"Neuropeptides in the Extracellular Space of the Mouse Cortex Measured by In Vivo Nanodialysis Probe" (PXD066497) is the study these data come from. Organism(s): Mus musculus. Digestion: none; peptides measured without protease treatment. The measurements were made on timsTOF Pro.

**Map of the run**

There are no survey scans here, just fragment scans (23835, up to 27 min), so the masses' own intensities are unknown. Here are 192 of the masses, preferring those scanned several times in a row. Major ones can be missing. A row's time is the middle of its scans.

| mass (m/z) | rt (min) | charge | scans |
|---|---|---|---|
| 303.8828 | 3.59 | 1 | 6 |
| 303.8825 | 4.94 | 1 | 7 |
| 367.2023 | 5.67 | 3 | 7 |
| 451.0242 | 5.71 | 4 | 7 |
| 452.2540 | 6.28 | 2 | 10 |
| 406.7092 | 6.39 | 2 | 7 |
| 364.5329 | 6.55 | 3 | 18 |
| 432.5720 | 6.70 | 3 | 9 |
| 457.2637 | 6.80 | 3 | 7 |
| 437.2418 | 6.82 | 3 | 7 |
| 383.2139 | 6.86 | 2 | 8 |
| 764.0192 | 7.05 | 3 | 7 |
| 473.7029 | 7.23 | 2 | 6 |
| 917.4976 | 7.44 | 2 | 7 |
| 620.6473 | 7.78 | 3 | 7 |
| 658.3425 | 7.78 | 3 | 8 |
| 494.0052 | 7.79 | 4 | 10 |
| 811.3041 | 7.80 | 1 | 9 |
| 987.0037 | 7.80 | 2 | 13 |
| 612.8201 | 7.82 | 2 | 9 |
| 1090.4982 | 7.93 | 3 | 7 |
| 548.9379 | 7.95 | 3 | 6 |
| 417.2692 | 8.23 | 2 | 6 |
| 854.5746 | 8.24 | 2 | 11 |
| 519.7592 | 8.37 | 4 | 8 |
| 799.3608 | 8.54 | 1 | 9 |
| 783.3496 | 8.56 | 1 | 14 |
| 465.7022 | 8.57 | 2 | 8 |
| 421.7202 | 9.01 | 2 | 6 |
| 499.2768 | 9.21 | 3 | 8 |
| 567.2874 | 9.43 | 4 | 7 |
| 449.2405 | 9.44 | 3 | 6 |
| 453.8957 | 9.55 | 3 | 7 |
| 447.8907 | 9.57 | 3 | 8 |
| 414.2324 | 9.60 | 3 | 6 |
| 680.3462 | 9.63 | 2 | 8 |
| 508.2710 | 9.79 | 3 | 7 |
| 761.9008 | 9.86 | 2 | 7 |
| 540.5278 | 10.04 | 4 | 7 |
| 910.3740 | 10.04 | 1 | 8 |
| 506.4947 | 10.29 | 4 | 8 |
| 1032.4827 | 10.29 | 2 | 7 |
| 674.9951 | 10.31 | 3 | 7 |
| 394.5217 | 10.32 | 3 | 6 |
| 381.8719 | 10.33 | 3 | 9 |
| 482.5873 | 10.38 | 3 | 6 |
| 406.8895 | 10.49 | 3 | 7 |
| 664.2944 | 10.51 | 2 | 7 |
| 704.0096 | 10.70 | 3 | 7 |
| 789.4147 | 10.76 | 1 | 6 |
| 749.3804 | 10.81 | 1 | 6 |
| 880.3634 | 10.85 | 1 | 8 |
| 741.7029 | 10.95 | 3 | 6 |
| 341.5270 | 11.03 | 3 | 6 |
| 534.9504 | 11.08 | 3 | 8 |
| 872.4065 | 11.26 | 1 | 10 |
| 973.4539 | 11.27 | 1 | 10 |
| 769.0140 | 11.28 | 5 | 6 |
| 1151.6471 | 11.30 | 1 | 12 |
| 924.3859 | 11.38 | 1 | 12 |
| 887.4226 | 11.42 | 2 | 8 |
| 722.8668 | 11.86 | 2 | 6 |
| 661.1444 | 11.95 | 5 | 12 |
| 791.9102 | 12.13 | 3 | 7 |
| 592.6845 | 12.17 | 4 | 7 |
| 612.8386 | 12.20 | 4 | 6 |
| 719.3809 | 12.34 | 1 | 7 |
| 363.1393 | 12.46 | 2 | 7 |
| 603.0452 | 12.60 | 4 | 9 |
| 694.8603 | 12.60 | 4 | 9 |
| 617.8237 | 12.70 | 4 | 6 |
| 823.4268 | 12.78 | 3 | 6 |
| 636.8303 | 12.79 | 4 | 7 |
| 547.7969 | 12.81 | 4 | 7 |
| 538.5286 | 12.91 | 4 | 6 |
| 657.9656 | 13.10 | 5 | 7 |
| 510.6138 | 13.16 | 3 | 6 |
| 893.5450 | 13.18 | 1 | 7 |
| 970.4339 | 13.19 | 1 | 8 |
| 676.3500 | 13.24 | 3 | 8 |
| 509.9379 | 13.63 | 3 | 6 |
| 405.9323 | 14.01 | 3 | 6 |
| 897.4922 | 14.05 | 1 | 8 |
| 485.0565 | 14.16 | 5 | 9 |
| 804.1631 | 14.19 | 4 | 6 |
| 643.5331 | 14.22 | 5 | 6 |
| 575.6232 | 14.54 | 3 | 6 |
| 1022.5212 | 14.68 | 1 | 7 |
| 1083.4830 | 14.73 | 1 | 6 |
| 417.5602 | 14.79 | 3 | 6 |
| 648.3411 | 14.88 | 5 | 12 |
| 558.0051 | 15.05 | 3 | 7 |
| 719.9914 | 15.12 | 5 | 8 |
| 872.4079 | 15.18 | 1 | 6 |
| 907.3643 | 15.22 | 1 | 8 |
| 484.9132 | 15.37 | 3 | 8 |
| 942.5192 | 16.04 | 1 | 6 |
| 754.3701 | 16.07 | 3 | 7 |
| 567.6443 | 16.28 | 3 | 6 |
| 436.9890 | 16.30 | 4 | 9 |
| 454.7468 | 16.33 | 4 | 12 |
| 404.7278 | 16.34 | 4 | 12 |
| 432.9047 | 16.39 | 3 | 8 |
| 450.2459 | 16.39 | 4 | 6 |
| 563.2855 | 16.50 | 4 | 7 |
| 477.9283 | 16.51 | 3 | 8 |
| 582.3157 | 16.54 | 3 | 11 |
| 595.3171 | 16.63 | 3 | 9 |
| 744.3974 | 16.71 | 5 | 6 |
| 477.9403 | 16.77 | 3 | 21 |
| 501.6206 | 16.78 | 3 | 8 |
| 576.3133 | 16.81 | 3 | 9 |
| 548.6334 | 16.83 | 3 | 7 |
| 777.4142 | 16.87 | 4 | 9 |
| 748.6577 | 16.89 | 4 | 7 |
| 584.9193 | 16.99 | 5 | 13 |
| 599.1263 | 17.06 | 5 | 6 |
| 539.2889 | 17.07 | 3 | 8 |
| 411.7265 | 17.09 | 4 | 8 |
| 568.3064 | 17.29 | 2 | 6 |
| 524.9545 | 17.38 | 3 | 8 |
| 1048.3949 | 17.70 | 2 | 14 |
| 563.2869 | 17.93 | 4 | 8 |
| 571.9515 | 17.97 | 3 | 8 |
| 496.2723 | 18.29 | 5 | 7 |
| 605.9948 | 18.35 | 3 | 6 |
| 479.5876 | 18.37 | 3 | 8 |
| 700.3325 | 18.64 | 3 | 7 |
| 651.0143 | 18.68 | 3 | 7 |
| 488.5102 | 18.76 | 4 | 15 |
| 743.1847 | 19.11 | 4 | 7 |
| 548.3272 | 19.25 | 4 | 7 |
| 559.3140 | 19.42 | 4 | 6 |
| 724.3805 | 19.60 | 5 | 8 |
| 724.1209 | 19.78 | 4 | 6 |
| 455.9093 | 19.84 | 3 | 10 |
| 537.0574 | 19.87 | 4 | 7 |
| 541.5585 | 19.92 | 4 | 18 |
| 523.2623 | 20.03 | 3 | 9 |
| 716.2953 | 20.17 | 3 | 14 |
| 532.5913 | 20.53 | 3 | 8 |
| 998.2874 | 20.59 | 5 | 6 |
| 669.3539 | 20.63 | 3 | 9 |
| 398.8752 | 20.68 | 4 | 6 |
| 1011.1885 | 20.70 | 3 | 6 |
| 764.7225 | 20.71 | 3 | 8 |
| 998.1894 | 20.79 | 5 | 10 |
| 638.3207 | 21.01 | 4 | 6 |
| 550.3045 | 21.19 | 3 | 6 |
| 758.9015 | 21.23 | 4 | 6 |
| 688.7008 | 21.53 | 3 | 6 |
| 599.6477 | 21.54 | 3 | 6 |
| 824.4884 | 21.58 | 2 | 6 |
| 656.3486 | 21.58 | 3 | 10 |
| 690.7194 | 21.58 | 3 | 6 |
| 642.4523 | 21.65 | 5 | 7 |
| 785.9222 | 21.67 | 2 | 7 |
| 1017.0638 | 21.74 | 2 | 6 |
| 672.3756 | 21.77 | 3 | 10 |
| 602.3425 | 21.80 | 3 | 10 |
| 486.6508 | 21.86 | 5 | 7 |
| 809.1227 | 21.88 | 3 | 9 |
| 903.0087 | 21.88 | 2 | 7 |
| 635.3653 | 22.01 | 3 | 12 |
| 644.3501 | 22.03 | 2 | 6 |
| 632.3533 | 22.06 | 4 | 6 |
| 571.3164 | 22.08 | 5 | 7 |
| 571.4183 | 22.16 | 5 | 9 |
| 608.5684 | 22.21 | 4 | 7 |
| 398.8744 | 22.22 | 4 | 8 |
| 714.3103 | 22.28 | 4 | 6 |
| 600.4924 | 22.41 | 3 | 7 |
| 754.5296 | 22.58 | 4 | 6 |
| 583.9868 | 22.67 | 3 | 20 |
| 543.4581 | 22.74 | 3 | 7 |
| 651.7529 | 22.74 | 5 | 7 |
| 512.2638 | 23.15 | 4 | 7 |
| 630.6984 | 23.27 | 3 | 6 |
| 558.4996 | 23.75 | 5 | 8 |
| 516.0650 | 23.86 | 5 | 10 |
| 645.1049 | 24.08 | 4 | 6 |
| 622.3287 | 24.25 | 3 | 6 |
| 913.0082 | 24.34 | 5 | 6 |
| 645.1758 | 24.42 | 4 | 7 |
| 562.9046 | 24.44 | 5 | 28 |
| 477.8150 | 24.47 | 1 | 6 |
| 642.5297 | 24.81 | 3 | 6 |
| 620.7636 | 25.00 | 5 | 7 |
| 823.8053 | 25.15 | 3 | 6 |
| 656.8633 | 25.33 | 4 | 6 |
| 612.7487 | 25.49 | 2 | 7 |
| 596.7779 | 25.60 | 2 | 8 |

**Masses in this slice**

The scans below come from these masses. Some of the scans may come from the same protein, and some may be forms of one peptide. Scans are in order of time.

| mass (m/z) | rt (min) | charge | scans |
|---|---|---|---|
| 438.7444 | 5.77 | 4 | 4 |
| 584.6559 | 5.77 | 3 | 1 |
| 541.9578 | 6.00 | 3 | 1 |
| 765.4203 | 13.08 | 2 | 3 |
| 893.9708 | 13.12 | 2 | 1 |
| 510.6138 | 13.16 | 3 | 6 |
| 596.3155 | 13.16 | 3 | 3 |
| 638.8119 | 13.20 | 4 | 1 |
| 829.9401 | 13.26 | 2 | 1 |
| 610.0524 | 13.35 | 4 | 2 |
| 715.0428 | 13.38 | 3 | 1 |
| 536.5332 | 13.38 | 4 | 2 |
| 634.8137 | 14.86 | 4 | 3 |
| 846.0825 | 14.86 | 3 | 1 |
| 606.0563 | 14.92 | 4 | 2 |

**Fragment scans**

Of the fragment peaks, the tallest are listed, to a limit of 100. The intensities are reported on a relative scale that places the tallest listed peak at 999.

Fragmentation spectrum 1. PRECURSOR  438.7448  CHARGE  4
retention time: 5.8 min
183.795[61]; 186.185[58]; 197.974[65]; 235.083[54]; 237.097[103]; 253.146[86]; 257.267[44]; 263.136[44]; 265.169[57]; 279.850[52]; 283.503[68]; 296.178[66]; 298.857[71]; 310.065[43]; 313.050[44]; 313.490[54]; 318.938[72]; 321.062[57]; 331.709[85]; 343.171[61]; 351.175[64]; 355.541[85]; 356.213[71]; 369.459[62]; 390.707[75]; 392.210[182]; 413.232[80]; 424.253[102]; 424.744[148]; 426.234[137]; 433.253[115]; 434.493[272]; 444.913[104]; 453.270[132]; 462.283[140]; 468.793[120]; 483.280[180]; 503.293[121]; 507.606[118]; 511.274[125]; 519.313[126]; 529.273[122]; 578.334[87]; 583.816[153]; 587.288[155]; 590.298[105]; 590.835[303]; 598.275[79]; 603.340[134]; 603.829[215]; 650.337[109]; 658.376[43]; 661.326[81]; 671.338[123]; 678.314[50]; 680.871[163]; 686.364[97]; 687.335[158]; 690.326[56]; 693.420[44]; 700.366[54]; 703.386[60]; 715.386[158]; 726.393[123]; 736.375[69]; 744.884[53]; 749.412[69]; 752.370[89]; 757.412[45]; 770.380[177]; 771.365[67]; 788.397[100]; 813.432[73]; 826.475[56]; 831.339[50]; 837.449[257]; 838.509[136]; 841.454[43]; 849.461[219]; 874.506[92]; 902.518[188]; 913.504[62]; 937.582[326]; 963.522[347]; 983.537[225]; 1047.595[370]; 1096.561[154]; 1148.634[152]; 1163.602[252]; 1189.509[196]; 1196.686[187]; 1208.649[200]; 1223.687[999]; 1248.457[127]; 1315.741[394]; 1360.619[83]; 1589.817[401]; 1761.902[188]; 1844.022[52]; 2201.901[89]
Marked peaks:
* 392.210 = y4
* 529.273 = y5
* 687.335 = y7
* 788.397 = y8
* 433.253 = b7++
* 1223.687 = b11
* 680.871 = b12++
* 770.380 = y8-H2O
* 771.365 = y8-NH3
* 296.178 = b2-NH3
* 424.253 = b7-H2O++
* 424.744 = b7-NH3++
* 1047.595 = b9-H2O
* 1148.634 = b10-H2O
* 603.340 = b11-H2O++
* 603.829 = b11-NH3++
* 434.493 = precursor-NH3++++
Leading candidate: RRPRPTTVTTGHTGSK
P(correct): 0.90
Other possibilities: -
Protein: Calcium/calmodulin-dependent protein kinase type 1D (Camk1d, Q8BW96)

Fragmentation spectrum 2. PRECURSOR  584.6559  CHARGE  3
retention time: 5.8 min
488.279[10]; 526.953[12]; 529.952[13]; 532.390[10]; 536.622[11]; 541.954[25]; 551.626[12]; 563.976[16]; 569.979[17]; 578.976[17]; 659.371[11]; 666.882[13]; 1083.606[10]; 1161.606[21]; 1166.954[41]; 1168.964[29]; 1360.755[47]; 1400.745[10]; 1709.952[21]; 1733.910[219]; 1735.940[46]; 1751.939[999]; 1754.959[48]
Marked peaks:
* 1360.755 = b12
* 578.976 = precursor-NH3+++
Leading candidate: RRPRPTTVTTGHTGSK
P(correct): 0.60
Other possibilities: -
Protein: Calcium/calmodulin-dependent protein kinase type 1D (Camk1d, Q8BW96), if the peptide is right

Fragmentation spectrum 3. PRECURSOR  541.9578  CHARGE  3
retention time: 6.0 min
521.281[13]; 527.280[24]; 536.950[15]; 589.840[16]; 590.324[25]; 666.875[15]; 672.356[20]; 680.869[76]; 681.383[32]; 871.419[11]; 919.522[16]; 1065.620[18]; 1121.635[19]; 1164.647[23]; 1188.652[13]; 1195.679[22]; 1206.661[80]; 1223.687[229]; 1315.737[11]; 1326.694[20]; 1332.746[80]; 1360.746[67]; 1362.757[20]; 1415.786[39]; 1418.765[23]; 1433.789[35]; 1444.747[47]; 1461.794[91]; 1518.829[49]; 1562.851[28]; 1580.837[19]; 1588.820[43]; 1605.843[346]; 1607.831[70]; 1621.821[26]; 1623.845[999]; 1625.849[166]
Marked peaks:
* 1065.620 = b9
* 1223.687 = b11
* 1360.746 = b12
* 1461.794 = b13
* 1206.661 = b11-NH3
* 1332.746 = a12
* 1433.789 = a13
Leading candidate: RRPRPTTVTTGHTGS
P(correct): 0.90
Other possibilities: -
Protein: Calcium/calmodulin-dependent protein kinase type 1D (Camk1d, Q8BW96)

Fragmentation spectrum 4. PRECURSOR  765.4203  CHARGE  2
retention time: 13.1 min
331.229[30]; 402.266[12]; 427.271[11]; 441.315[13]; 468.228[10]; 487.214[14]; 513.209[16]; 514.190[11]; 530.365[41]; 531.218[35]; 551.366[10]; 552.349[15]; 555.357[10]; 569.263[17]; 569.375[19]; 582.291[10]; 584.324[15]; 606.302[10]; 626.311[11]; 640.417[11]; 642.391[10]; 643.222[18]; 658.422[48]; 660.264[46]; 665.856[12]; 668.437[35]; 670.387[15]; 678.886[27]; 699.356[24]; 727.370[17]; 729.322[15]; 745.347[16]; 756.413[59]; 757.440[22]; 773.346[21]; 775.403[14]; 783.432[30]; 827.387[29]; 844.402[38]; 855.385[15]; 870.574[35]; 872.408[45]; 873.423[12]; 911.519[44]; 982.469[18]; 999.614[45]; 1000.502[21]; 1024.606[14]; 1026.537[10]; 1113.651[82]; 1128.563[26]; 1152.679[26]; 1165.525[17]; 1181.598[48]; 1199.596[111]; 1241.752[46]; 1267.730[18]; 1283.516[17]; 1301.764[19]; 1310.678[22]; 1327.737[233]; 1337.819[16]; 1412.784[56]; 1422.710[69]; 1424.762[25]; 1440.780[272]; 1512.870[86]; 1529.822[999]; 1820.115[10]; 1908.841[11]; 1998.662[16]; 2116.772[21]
Marked peaks:
* 331.229 = y3
* 402.266 = y4
* 530.365 = y5
* 658.422 = y6
* 870.574 = y8
* 999.614 = y9
* 1113.651 = y10
* 1241.752 = y11
* 678.886 = y12++
* 531.218 = b4
* 660.264 = b5
* 773.346 = b6
* 872.408 = b7
* 1128.563 = b9
* 1199.596 = b10
* 1440.780 = b12
* 427.271 = y8-NH3++
* 670.387 = y12-NH3++
* 513.209 = b4-H2O
* 514.190 = b4-NH3
* 855.385 = b7-NH3
* 982.469 = b8-H2O
* 1181.598 = b10-H2O
* 1310.678 = b11-NH3
* 745.347 = a6
* 1412.784 = a12
* 756.413 = precursor-H2O++
* 1529.822 = precursor
* 441.315 = internal KAKL
* 487.214 = internal DKNE
Leading candidate: [+42.0106]-MDKNELVQKAKLA
P(correct): 0.99
Other possibilities: -
Protein: 14-3-3 protein zeta/delta (Ywhaz, P63101)

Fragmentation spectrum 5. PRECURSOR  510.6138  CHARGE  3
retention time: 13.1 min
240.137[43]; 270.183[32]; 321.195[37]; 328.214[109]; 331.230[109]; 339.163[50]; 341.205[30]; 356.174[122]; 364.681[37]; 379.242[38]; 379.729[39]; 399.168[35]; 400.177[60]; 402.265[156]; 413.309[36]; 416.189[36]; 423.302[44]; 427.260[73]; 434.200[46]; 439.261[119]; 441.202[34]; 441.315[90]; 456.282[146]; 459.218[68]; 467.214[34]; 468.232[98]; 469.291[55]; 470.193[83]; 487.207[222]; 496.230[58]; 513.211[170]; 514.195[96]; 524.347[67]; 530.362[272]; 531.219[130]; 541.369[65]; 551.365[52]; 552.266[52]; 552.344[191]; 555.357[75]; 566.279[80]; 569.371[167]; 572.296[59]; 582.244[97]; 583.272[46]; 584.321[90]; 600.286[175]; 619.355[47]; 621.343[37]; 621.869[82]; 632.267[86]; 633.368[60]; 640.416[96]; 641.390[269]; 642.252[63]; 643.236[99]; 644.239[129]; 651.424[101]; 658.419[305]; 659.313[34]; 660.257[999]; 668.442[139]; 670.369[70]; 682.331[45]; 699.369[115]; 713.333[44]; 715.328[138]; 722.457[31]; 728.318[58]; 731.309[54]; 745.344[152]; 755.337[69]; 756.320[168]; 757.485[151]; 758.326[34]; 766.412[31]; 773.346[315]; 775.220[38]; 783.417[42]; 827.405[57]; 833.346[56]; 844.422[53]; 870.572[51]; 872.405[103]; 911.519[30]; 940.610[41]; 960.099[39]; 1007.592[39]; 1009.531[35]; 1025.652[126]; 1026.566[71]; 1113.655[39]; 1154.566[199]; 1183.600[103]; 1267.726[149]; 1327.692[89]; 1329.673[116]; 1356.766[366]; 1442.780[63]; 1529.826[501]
Same neutral mass as scan 4, in a different charge state and at about the same time. Recurring here: that scan's b6, b7, y3, y4, y5, y6, y8 and y10.
Marked peaks:
* 331.230 = y3
* 402.265 = y4
* 530.362 = y5
* 658.419 = y6
* 757.485 = y7
* 379.242 = y7++
* 870.572 = y8
* 1113.655 = y10
* 1356.766 = y12
* 531.219 = b4
* 660.257 = b5
* 773.346 = b6
* 872.405 = b7
* 1327.692 = b11
* 641.390 = y6-NH3
* 321.195 = y6-NH3++
* 670.369 = y12-NH3++
* 399.168 = b3-H2O
* 513.211 = b4-H2O
* 514.195 = b4-NH3
* 642.252 = b5-H2O
* 643.236 = b5-NH3
* 755.337 = b6-H2O
* 756.320 = b6-NH3
* 632.267 = a5
* 745.344 = a6
* 1529.826 = precursor
* 427.260 = internal VQKA
* 441.315 = internal KAKL
* 487.207 = internal DKNE
Leading candidate: [+42.0106]-MDKNELVQKAKLA
P(correct): 0.99
Other possibilities: -
Protein: 14-3-3 protein zeta/delta (Ywhaz, P63101)

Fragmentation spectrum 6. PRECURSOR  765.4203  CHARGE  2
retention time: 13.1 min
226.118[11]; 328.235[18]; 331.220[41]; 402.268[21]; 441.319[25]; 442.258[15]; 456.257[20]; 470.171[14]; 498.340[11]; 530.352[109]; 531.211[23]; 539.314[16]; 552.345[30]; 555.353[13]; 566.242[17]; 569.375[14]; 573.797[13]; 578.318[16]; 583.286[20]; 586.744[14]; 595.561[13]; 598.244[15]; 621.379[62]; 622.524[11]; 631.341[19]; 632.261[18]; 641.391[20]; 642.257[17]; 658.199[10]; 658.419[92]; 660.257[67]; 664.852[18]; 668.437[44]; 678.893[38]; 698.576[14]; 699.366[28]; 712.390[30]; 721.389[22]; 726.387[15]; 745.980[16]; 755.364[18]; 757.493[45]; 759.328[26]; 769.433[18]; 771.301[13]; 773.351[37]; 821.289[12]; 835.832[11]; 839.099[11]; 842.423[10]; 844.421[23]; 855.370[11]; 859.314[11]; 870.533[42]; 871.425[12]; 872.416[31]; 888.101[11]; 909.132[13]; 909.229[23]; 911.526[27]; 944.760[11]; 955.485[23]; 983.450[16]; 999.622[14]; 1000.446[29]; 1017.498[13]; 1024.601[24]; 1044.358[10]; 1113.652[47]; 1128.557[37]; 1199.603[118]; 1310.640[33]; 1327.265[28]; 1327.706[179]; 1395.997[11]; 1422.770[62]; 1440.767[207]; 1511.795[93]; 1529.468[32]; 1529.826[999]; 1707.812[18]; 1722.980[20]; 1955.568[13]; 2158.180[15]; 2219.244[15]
Same precursor as scan 4 and at about the same time. The peaks in common include that scan's b9, b10, b12, y4, y6, y9, y10 and y12++.
Marked peaks:
* 402.268 = y4
* 658.419 = y6
* 757.493 = y7
* 999.622 = y9
* 1113.652 = y10
* 621.379 = y11++
* 678.893 = y12++
* 531.211 = b4
* 660.257 = b5
* 773.351 = b6
* 872.416 = b7
* 1128.557 = b9
* 1199.603 = b10
* 1327.706 = b11
* 1440.767 = b12
* 641.391 = y6-NH3
* 642.257 = b5-H2O
* 983.450 = b8-NH3
* 1422.770 = b12-H2O
* 712.390 = b12-NH3++
* 844.421 = a7
* 1529.826 = precursor
* 328.235 = internal KAK
* 441.319 = internal KAKL
Leading candidate: [+42.0106]-MDKNELVQKAKLA
P(correct): 0.99
Other possibilities: -
Protein: 14-3-3 protein zeta/delta (Ywhaz, P63101)

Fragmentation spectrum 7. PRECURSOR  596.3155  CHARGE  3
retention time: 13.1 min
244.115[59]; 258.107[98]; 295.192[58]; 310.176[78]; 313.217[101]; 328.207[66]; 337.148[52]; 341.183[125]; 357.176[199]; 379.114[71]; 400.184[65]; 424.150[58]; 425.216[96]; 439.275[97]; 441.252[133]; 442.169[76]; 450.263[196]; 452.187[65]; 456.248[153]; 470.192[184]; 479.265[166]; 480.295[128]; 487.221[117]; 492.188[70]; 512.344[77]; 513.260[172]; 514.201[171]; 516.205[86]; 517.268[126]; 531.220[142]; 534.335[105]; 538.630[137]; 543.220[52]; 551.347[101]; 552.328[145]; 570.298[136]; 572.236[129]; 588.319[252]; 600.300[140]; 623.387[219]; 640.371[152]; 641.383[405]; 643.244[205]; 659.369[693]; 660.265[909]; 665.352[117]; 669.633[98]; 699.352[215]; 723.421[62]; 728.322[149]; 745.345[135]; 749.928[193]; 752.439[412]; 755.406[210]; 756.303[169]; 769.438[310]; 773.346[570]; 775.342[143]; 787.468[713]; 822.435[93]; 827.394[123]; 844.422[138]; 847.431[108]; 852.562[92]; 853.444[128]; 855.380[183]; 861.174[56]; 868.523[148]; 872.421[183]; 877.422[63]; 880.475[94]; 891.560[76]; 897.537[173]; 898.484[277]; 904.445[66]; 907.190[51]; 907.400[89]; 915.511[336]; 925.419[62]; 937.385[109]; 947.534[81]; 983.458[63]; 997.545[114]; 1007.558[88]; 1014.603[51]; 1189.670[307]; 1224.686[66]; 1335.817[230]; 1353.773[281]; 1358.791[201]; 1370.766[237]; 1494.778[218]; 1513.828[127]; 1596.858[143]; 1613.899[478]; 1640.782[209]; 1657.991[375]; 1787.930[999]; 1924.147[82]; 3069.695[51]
Relative to scan 4, the neutral mass is about 257.10 Da heavier. Recurring here: that scan's b4, b5, b6 and b7. Moved by the same mass: that scan's y4 to 659.369 (y6 here), y5 to 787.468 (y7 here), y6 to 915.511 (y8 here), y10 to 1370.766 (y12 here).
Marked peaks:
* 659.369 = y6
* 787.468 = y7
* 915.511 = y8
* 1014.603 = y9
* 1370.766 = y12
* 749.928 = y13++
* 1613.899 = y14
* 538.630 = y14+++
* 531.220 = b4
* 660.265 = b5
* 773.346 = b6
* 872.421 = b7
* 600.300 = b10++
* 258.107 = y2-H2O
* 898.484 = y8-NH3
* 1596.858 = y14-NH3
* 514.201 = b4-NH3
* 643.244 = b5-NH3
* 855.380 = b7-NH3
* 983.458 = b8-NH3
* 1494.778 = b13-NH3
* 844.422 = a7
* 357.176 = internal NEL
Leading candidate: [+42.0106]-MDKNELVQKAKLAEQ
P(correct): 0.99
Other possibilities: -
Protein: 14-3-3 protein zeta/delta (Ywhaz, P63101)

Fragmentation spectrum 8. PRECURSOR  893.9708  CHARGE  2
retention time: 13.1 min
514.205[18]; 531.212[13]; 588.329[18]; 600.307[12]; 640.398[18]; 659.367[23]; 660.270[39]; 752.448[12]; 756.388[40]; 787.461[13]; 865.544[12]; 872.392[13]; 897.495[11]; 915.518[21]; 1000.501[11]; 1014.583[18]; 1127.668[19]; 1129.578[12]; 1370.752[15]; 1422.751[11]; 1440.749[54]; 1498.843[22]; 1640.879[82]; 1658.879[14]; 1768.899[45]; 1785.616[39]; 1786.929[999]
Same neutral mass as scan 7, in a different charge state and at about the same time. Shared peaks include that scan's b4, b10++, y6, y7, y8, y9 and y12.
Marked peaks:
* 588.329 = y5
* 659.367 = y6
* 787.461 = y7
* 915.518 = y8
* 1014.583 = y9
* 1127.668 = y10
* 1370.752 = y12
* 1498.843 = y13
* 531.212 = b4
* 600.307 = b10++
* 1422.751 = b12-H2O
* 1786.929 = precursor
Leading candidate: [+42.0106]-MDKNELVQKAKLAEQ
P(correct): 0.99
Other possibilities: -
Protein: 14-3-3 protein zeta/delta (Ywhaz, P63101)

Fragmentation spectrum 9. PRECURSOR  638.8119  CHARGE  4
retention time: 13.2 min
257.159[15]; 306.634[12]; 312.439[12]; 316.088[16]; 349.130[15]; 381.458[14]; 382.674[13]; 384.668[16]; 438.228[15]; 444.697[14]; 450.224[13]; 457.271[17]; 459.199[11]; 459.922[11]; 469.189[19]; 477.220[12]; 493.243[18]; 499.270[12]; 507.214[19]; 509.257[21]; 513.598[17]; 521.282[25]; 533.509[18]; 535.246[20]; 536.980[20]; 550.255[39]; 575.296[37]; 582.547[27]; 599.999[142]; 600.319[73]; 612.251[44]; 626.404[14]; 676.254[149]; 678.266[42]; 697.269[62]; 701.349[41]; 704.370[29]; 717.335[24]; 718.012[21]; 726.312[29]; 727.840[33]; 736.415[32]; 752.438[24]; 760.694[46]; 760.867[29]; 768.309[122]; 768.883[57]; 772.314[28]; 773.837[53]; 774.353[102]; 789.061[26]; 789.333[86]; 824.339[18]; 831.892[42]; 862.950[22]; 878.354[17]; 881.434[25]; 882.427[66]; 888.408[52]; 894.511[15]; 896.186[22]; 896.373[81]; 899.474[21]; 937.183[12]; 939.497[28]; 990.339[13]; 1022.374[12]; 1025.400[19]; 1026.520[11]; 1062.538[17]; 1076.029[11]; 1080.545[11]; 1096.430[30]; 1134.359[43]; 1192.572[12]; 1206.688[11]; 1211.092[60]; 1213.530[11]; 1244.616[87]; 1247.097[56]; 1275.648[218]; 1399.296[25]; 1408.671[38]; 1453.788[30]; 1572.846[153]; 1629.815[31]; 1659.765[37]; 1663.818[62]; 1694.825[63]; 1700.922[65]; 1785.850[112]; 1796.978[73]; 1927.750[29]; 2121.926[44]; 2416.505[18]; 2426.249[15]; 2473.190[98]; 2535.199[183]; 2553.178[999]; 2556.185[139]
Marked peaks:
* 697.269 = y5
* 768.309 = y6
* 384.668 = y6++
* 896.373 = y7
* 1025.400 = y8
* 1096.430 = y9
* 1408.671 = y12
* 768.883 = y13++
* 882.427 = y15++
* 676.254 = b5
* 789.333 = b6
* 888.408 = b7
* 878.354 = y7-H2O
* 772.314 = b6-NH3
* 1062.538 = b18-NH3++
Leading candidate: [+42.0106]-M[+15.9949]DKNELVQKAKLAEQAERYDD
P(correct): 0.90
Other possibilities: -
Protein: 14-3-3 protein zeta/delta (Ywhaz, P63101)

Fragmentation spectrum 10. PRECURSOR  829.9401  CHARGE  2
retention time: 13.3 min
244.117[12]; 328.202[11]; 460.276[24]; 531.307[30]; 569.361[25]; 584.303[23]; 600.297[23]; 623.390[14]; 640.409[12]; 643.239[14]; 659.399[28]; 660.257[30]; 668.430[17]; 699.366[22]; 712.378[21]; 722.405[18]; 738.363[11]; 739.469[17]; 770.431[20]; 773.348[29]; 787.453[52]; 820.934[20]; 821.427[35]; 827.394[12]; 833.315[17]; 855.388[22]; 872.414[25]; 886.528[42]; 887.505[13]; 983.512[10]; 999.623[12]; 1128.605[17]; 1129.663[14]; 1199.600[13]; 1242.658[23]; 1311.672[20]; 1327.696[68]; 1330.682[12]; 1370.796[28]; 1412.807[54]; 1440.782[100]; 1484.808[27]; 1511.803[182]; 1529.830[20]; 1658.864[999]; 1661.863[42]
Compared with scan 7, the neutral mass is about 128.06 Da lighter. Shared peaks include that scan's b5, b6, b7 and b10++. Moved by the same mass: scan 7's y6 to 531.307 (y5 here), y7 to 659.399 (y6 here), y8 to 787.453 (y7 here), y9 to 886.528 (y8 here).
Marked peaks:
* 460.276 = y4
* 531.307 = y5
* 659.399 = y6
* 787.453 = y7
* 886.528 = y8
* 999.623 = y9
* 1370.796 = y12
* 660.257 = b5
* 773.348 = b6
* 872.414 = b7
* 1199.600 = b10
* 600.297 = b10++
* 1327.696 = b11
* 1440.782 = b12
* 1511.803 = b13
* 770.431 = y7-NH3
* 643.239 = b5-NH3
* 855.388 = b7-NH3
* 712.378 = b12-NH3++
* 820.934 = precursor-H2O++
* 821.427 = precursor-NH3++
* 1658.864 = precursor
Leading candidate: [+42.0106]-MDKNELVQKAKLAE
P(correct): 0.99
Other possibilities: -
Protein: 14-3-3 protein zeta/delta (Ywhaz, P63101)

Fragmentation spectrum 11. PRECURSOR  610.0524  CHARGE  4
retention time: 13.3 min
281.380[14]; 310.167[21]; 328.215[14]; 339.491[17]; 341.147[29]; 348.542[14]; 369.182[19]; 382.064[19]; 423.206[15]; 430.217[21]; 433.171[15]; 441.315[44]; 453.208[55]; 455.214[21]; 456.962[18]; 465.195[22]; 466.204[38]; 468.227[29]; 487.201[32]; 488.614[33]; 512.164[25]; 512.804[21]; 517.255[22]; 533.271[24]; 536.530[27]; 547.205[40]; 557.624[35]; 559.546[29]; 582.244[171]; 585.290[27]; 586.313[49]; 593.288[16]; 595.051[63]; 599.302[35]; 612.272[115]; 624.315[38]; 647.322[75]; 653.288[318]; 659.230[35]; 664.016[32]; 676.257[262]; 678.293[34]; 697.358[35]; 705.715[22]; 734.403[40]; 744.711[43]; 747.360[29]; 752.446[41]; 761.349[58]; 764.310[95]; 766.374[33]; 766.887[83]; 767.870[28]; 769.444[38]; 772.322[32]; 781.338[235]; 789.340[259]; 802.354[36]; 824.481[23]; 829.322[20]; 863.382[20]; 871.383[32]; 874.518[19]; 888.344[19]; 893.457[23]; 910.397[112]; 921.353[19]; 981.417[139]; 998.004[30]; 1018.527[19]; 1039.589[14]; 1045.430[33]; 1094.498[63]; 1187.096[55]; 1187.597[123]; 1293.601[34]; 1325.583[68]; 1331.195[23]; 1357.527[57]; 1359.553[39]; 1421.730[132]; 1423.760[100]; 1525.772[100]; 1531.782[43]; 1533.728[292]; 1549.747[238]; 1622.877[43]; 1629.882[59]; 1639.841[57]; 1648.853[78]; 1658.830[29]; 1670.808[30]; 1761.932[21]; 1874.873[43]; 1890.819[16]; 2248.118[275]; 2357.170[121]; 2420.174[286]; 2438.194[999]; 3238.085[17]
Against scan 9, this peptide measures about 115.04 Da lighter. Shared peaks include scan 9's b5 and b6. Shifted by that mass: that scan's y5 to 582.244 (y4 here), y7 to 781.338 (y6 here).
Marked peaks:
* 453.208 = y3
* 582.244 = y4
* 653.288 = y5
* 781.338 = y6
* 910.397 = y7
* 981.417 = y8
* 1094.498 = y9
* 647.322 = y11++
* 1421.730 = y12
* 1648.853 = y14
* 1761.932 = y15
* 2248.118 = y19
* 433.171 = b3
* 547.205 = b4
* 676.257 = b5
* 789.340 = b6
* 764.310 = y6-NH3
* 1531.782 = y13-H2O
* 766.887 = y13-NH3++
* 659.230 = b5-NH3
* 772.322 = b6-NH3
* 871.383 = b7-NH3
* 599.302 = b10-H2O++
* 1639.841 = b14-NH3
* 761.349 = a6
* 441.315 = internal KAKL
Leading candidate: [+42.0106]-M[+15.9949]DKNELVQKAKLAEQAERYD
P(correct): 0.99
Other possibilities: -
Protein: 14-3-3 protein zeta/delta (Ywhaz, P63101)

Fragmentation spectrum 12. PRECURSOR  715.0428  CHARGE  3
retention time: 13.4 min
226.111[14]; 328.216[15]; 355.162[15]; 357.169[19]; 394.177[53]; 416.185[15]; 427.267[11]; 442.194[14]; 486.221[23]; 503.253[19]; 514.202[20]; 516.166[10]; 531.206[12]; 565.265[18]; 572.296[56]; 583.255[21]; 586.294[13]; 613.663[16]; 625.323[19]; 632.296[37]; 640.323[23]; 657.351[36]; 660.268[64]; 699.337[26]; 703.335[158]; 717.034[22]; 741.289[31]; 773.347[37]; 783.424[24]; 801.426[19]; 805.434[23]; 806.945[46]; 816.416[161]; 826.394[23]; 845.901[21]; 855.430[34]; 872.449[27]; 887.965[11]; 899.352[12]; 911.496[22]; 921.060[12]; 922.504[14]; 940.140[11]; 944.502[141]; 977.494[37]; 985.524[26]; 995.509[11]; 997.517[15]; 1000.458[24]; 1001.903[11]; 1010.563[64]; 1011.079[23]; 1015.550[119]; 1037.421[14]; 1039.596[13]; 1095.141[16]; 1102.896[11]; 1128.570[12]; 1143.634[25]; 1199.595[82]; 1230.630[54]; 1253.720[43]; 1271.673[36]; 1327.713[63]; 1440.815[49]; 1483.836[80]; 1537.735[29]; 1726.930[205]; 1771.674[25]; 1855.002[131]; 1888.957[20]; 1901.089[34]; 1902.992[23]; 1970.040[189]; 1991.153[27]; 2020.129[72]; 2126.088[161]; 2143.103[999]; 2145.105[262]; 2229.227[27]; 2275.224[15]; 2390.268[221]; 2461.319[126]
Compared with scan 8, the neutral mass is about 356.18 Da heavier. Shifted by that mass: that scan's y5 to 944.502 (y8 here), y6 to 1015.550 (y9 here), y7 to 1143.634 (y10 here), y8 to 1271.673 (y11 here), y10 to 1483.836 (y13 here).
Marked peaks:
* 503.253 = y4
* 632.296 = y5
* 703.335 = y6
* 816.416 = y7
* 944.502 = y8
* 1015.550 = y9
* 1143.634 = y10
* 1271.673 = y11
* 1483.836 = y13
* 806.945 = y14++
* 1726.930 = y15
* 1855.002 = y16
* 1970.040 = y17
* 985.524 = y17++
* 657.351 = y17+++
* 660.268 = b5
* 773.347 = b6
* 1000.458 = b8
* 1128.570 = b9
* 1199.595 = b10
* 1327.713 = b11
* 1440.815 = b12
* 486.221 = y4-NH3
* 997.517 = y9-H2O
* 1253.720 = y11-H2O
* 514.202 = b4-NH3
* 911.496 = b16-H2O++
* 2143.103 = precursor
Leading candidate: [+42.0106]-MDKNELVQKAKLAEQAER
P(correct): 0.99
Other possibilities: -
Protein: 14-3-3 protein zeta/delta (Ywhaz, P63101)

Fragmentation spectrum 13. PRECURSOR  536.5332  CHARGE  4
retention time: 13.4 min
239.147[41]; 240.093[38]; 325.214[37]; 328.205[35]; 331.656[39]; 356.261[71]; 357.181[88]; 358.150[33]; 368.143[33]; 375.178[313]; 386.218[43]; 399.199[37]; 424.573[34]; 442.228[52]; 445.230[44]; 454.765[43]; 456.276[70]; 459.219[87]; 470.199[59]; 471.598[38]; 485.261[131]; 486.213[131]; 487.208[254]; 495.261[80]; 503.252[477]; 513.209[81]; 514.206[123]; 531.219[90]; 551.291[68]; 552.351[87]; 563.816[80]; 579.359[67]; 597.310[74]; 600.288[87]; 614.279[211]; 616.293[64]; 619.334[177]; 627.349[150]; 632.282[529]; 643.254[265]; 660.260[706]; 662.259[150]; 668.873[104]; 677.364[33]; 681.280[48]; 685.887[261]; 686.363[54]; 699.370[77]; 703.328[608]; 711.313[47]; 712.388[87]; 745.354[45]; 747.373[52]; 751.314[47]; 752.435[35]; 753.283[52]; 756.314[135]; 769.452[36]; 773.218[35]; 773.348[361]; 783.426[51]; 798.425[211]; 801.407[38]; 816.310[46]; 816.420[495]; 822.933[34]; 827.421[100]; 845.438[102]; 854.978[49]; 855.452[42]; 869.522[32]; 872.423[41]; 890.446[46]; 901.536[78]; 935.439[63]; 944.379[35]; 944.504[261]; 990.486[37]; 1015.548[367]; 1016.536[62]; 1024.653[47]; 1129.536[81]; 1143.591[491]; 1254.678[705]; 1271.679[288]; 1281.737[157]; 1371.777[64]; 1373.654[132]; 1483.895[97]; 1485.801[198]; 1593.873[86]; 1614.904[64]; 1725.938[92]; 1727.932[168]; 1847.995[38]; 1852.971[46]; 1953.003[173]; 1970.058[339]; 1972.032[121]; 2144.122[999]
The same neutral mass as scan 12, at another charge and at about the same time. The peaks in common include scan 12's b6, y4, y6, y7, y8, y9, y11 and y17.
Marked peaks:
* 503.252 = y4
* 703.328 = y6
* 816.420 = y7
* 944.504 = y8
* 1015.548 = y9
* 1271.679 = y11
* 424.573 = y11+++
* 685.887 = y12++
* 1970.058 = y17
* 531.219 = b4
* 660.260 = b5
* 773.348 = b6
* 872.423 = b7
* 357.181 = y3-H2O
* 614.279 = y5-H2O
* 563.816 = y10-NH3++
* 1254.678 = y11-NH3
* 627.349 = y11-H2O++
* 677.364 = y12-NH3++
* 798.425 = y14-NH3++
* 854.978 = y15-H2O++
* 855.452 = y15-NH3++
* 1953.003 = y17-NH3
* 513.209 = b4-H2O
* 514.206 = b4-NH3
* 756.314 = b6-NH3
* 712.388 = b12-NH3++
* 745.354 = a6
* 442.228 = internal LAEQ
Leading candidate: [+42.0106]-MDKNELVQKAKLAEQAER
P(correct): 0.99
Other possibilities: -
Protein: 14-3-3 protein zeta/delta (Ywhaz, P63101)

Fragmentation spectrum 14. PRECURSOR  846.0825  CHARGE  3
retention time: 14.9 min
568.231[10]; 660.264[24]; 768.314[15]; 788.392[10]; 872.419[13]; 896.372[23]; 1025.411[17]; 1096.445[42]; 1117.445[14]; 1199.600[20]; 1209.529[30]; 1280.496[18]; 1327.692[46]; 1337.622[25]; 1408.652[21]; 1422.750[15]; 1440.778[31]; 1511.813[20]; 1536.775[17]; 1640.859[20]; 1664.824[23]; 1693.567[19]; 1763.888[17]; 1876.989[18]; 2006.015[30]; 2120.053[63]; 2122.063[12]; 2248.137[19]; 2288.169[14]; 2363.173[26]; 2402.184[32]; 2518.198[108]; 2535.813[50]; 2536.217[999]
Against scan 9, this peptide measures about 15.99 Da lighter. Shared peaks include that scan's y6, y7, y8, y9 and y12. Shifted by that mass: scan 9's b5 to 660.264, b7 to 872.419.
Marked peaks:
* 568.231 = y4
* 768.314 = y6
* 896.372 = y7
* 1025.411 = y8
* 1096.445 = y9
* 1209.529 = y10
* 1337.622 = y11
* 1408.652 = y12
* 1536.775 = y13
* 1664.824 = y14
* 1763.888 = y15
* 1876.989 = y16
* 2006.015 = y17
* 2120.053 = y18
* 2248.137 = y19
* 2363.173 = y20
* 788.392 = y20+++
* 660.264 = b5
* 872.419 = b7
* 1199.600 = b10
* 1327.692 = b11
* 1440.778 = b12
* 1511.813 = b13
* 1640.859 = b14
* 2288.169 = b19
* 1422.750 = b12-H2O
* 2536.217 = precursor
Leading candidate: [+42.0106]-MDKNELVQKAKLAEQAERYDD
P(correct): 0.99
Other possibilities: -
Protein: 14-3-3 protein zeta/delta (Ywhaz, P63101)

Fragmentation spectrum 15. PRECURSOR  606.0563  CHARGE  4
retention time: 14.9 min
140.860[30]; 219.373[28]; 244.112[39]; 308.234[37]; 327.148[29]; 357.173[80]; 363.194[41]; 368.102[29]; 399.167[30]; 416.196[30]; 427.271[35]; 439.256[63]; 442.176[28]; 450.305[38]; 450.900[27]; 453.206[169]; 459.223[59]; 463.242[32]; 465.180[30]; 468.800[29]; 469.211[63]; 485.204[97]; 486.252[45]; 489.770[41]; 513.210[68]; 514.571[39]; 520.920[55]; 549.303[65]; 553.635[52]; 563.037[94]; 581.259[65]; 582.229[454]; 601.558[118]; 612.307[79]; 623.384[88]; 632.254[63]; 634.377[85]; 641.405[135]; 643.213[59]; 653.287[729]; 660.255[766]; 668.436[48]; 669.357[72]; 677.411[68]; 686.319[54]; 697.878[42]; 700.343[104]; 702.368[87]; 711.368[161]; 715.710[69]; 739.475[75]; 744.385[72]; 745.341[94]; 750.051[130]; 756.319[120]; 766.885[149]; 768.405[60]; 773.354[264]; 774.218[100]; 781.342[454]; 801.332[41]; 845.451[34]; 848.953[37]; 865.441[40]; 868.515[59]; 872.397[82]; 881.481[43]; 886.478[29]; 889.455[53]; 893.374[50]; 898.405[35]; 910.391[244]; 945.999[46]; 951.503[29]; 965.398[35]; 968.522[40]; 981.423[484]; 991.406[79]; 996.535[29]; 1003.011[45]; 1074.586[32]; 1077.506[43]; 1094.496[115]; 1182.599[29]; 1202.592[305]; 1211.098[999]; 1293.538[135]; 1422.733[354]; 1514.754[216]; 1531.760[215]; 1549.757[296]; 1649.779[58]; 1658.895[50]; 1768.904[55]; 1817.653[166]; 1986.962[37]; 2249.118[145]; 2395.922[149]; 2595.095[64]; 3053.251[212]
Compared with scan 11, the neutral mass is about 15.98 Da lighter. Recurring here: that scan's y3, y5, y6, y7, y8 and y9. Moved by the same mass: scan 11's b6 to 773.354.
Marked peaks:
* 453.206 = y3
* 653.287 = y5
* 327.148 = y5++
* 781.342 = y6
* 910.391 = y7
* 981.423 = y8
* 1094.496 = y9
* 711.368 = y12++
* 1549.757 = y13
* 881.481 = y15++
* 945.999 = y16++
* 1003.011 = y17++
* 750.051 = y19+++
* 660.255 = b5
* 773.354 = b6
* 872.397 = b7
* 1768.904 = b15
* 893.374 = y7-NH3
* 1077.506 = y9-NH3
* 702.368 = y12-H2O++
* 1531.760 = y13-H2O
* 766.885 = y13-NH3++
* 399.167 = b3-H2O
* 513.210 = b4-H2O
* 756.319 = b6-NH3
* 1182.599 = b10-NH3
* 601.558 = precursor-H2O++++
* 1211.098 = precursor++
* 357.173 = internal NEL
Leading candidate: [+42.0106]-MDKNELVQKAKLAEQAERYD
P(correct): 0.99
Other possibilities: -
Protein: 14-3-3 protein zeta/delta (Ywhaz, P63101)

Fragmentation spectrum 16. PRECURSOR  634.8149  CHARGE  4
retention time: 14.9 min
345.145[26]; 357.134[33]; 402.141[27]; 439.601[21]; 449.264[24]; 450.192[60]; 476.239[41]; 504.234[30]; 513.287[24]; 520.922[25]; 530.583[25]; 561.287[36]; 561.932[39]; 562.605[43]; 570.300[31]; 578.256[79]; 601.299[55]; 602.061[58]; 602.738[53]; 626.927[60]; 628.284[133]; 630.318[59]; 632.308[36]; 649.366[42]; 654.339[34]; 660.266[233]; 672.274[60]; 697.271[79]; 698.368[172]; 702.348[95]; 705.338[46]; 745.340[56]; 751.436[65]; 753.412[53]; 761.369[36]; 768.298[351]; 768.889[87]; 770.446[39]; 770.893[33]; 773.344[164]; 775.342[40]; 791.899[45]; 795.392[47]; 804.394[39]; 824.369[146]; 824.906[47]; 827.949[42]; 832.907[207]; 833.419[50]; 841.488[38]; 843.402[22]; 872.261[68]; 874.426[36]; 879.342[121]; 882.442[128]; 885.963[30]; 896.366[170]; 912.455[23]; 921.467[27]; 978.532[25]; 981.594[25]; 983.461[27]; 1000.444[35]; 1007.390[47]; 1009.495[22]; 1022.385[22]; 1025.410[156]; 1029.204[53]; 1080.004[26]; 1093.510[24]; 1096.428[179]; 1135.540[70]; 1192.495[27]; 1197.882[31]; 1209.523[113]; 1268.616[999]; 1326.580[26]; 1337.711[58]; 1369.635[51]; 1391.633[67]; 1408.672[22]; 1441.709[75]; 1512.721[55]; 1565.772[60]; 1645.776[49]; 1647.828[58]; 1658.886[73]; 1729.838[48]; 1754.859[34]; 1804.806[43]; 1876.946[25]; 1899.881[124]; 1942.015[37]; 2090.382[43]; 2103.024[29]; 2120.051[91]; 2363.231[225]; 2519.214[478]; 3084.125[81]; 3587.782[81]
The same neutral mass as scan 14, at another charge and at about the same time. Recurring here: that scan's b5, y6, y7, y8, y9, y10, y12 and y18.
Marked peaks:
* 697.271 = y5
* 768.298 = y6
* 896.366 = y7
* 1025.410 = y8
* 1096.428 = y9
* 1209.523 = y10
* 1408.672 = y12
* 768.889 = y13++
* 832.907 = y14++
* 882.442 = y15++
* 1876.946 = y16
* 2120.051 = y18
* 660.266 = b5
* 773.344 = b6
* 879.342 = y7-NH3
* 1007.390 = y8-H2O
* 1192.495 = y10-NH3
* 1391.633 = y12-NH3
* 2103.024 = y18-NH3
* 983.461 = b8-NH3
* 630.318 = precursor-H2O++++
* 1268.616 = precursor++
Leading candidate: [+42.0106]-MDKNELVQKAKLAEQAERYDD
P(correct): 0.99
Other possibilities: -
Protein: 14-3-3 protein zeta/delta (Ywhaz, P63101)

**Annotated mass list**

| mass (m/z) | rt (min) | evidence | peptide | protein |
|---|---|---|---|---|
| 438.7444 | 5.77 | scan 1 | RRPRPTTVTTGHTGSK | Camk1d |
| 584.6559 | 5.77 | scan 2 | RRPRPTTVTTGHTGSK (uncertain) | Camk1d, if the peptide is right |
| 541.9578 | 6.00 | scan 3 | RRPRPTTVTTGHTGS | Camk1d |
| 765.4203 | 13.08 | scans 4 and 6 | [+42.0106]-MDKNELVQKAKLA | Ywhaz |
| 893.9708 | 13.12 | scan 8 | [+42.0106]-MDKNELVQKAKLAEQ | Ywhaz |
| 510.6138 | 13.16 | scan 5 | [+42.0106]-MDKNELVQKAKLA | Ywhaz |
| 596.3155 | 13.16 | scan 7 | [+42.0106]-MDKNELVQKAKLAEQ | Ywhaz |
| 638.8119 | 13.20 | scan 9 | [+42.0106]-M[+15.9949]DKNELVQKAKLAEQAERYDD | Ywhaz |
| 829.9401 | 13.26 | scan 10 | [+42.0106]-MDKNELVQKAKLAE | Ywhaz |
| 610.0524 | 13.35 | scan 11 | [+42.0106]-M[+15.9949]DKNELVQKAKLAEQAERYD | Ywhaz |
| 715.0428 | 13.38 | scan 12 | [+42.0106]-MDKNELVQKAKLAEQAER | Ywhaz |
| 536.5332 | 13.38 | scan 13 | [+42.0106]-MDKNELVQKAKLAEQAER | Ywhaz |
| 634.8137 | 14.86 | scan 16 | [+42.0106]-MDKNELVQKAKLAEQAERYDD | Ywhaz |
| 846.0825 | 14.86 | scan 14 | [+42.0106]-MDKNELVQKAKLAEQAERYDD | Ywhaz |
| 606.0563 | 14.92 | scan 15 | [+42.0106]-MDKNELVQKAKLAEQAERYD | Ywhaz |

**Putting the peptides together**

- Scans 1 and 3: 2 peptides of Calcium/calmodulin-dependent protein kinase type 1D (Camk1d, Q8BW96). These scans cover residues 370-385 of its 385 residues. Scan 2 may belong here too.
- Scans 4, 5, 6, 7, 8, 9, 10, 11, 12, 13, 14, 15 and 16: 6 peptides of 14-3-3 protein zeta/delta (Ywhaz, P63101). These scans cover residues 1-21 of its 245 residues.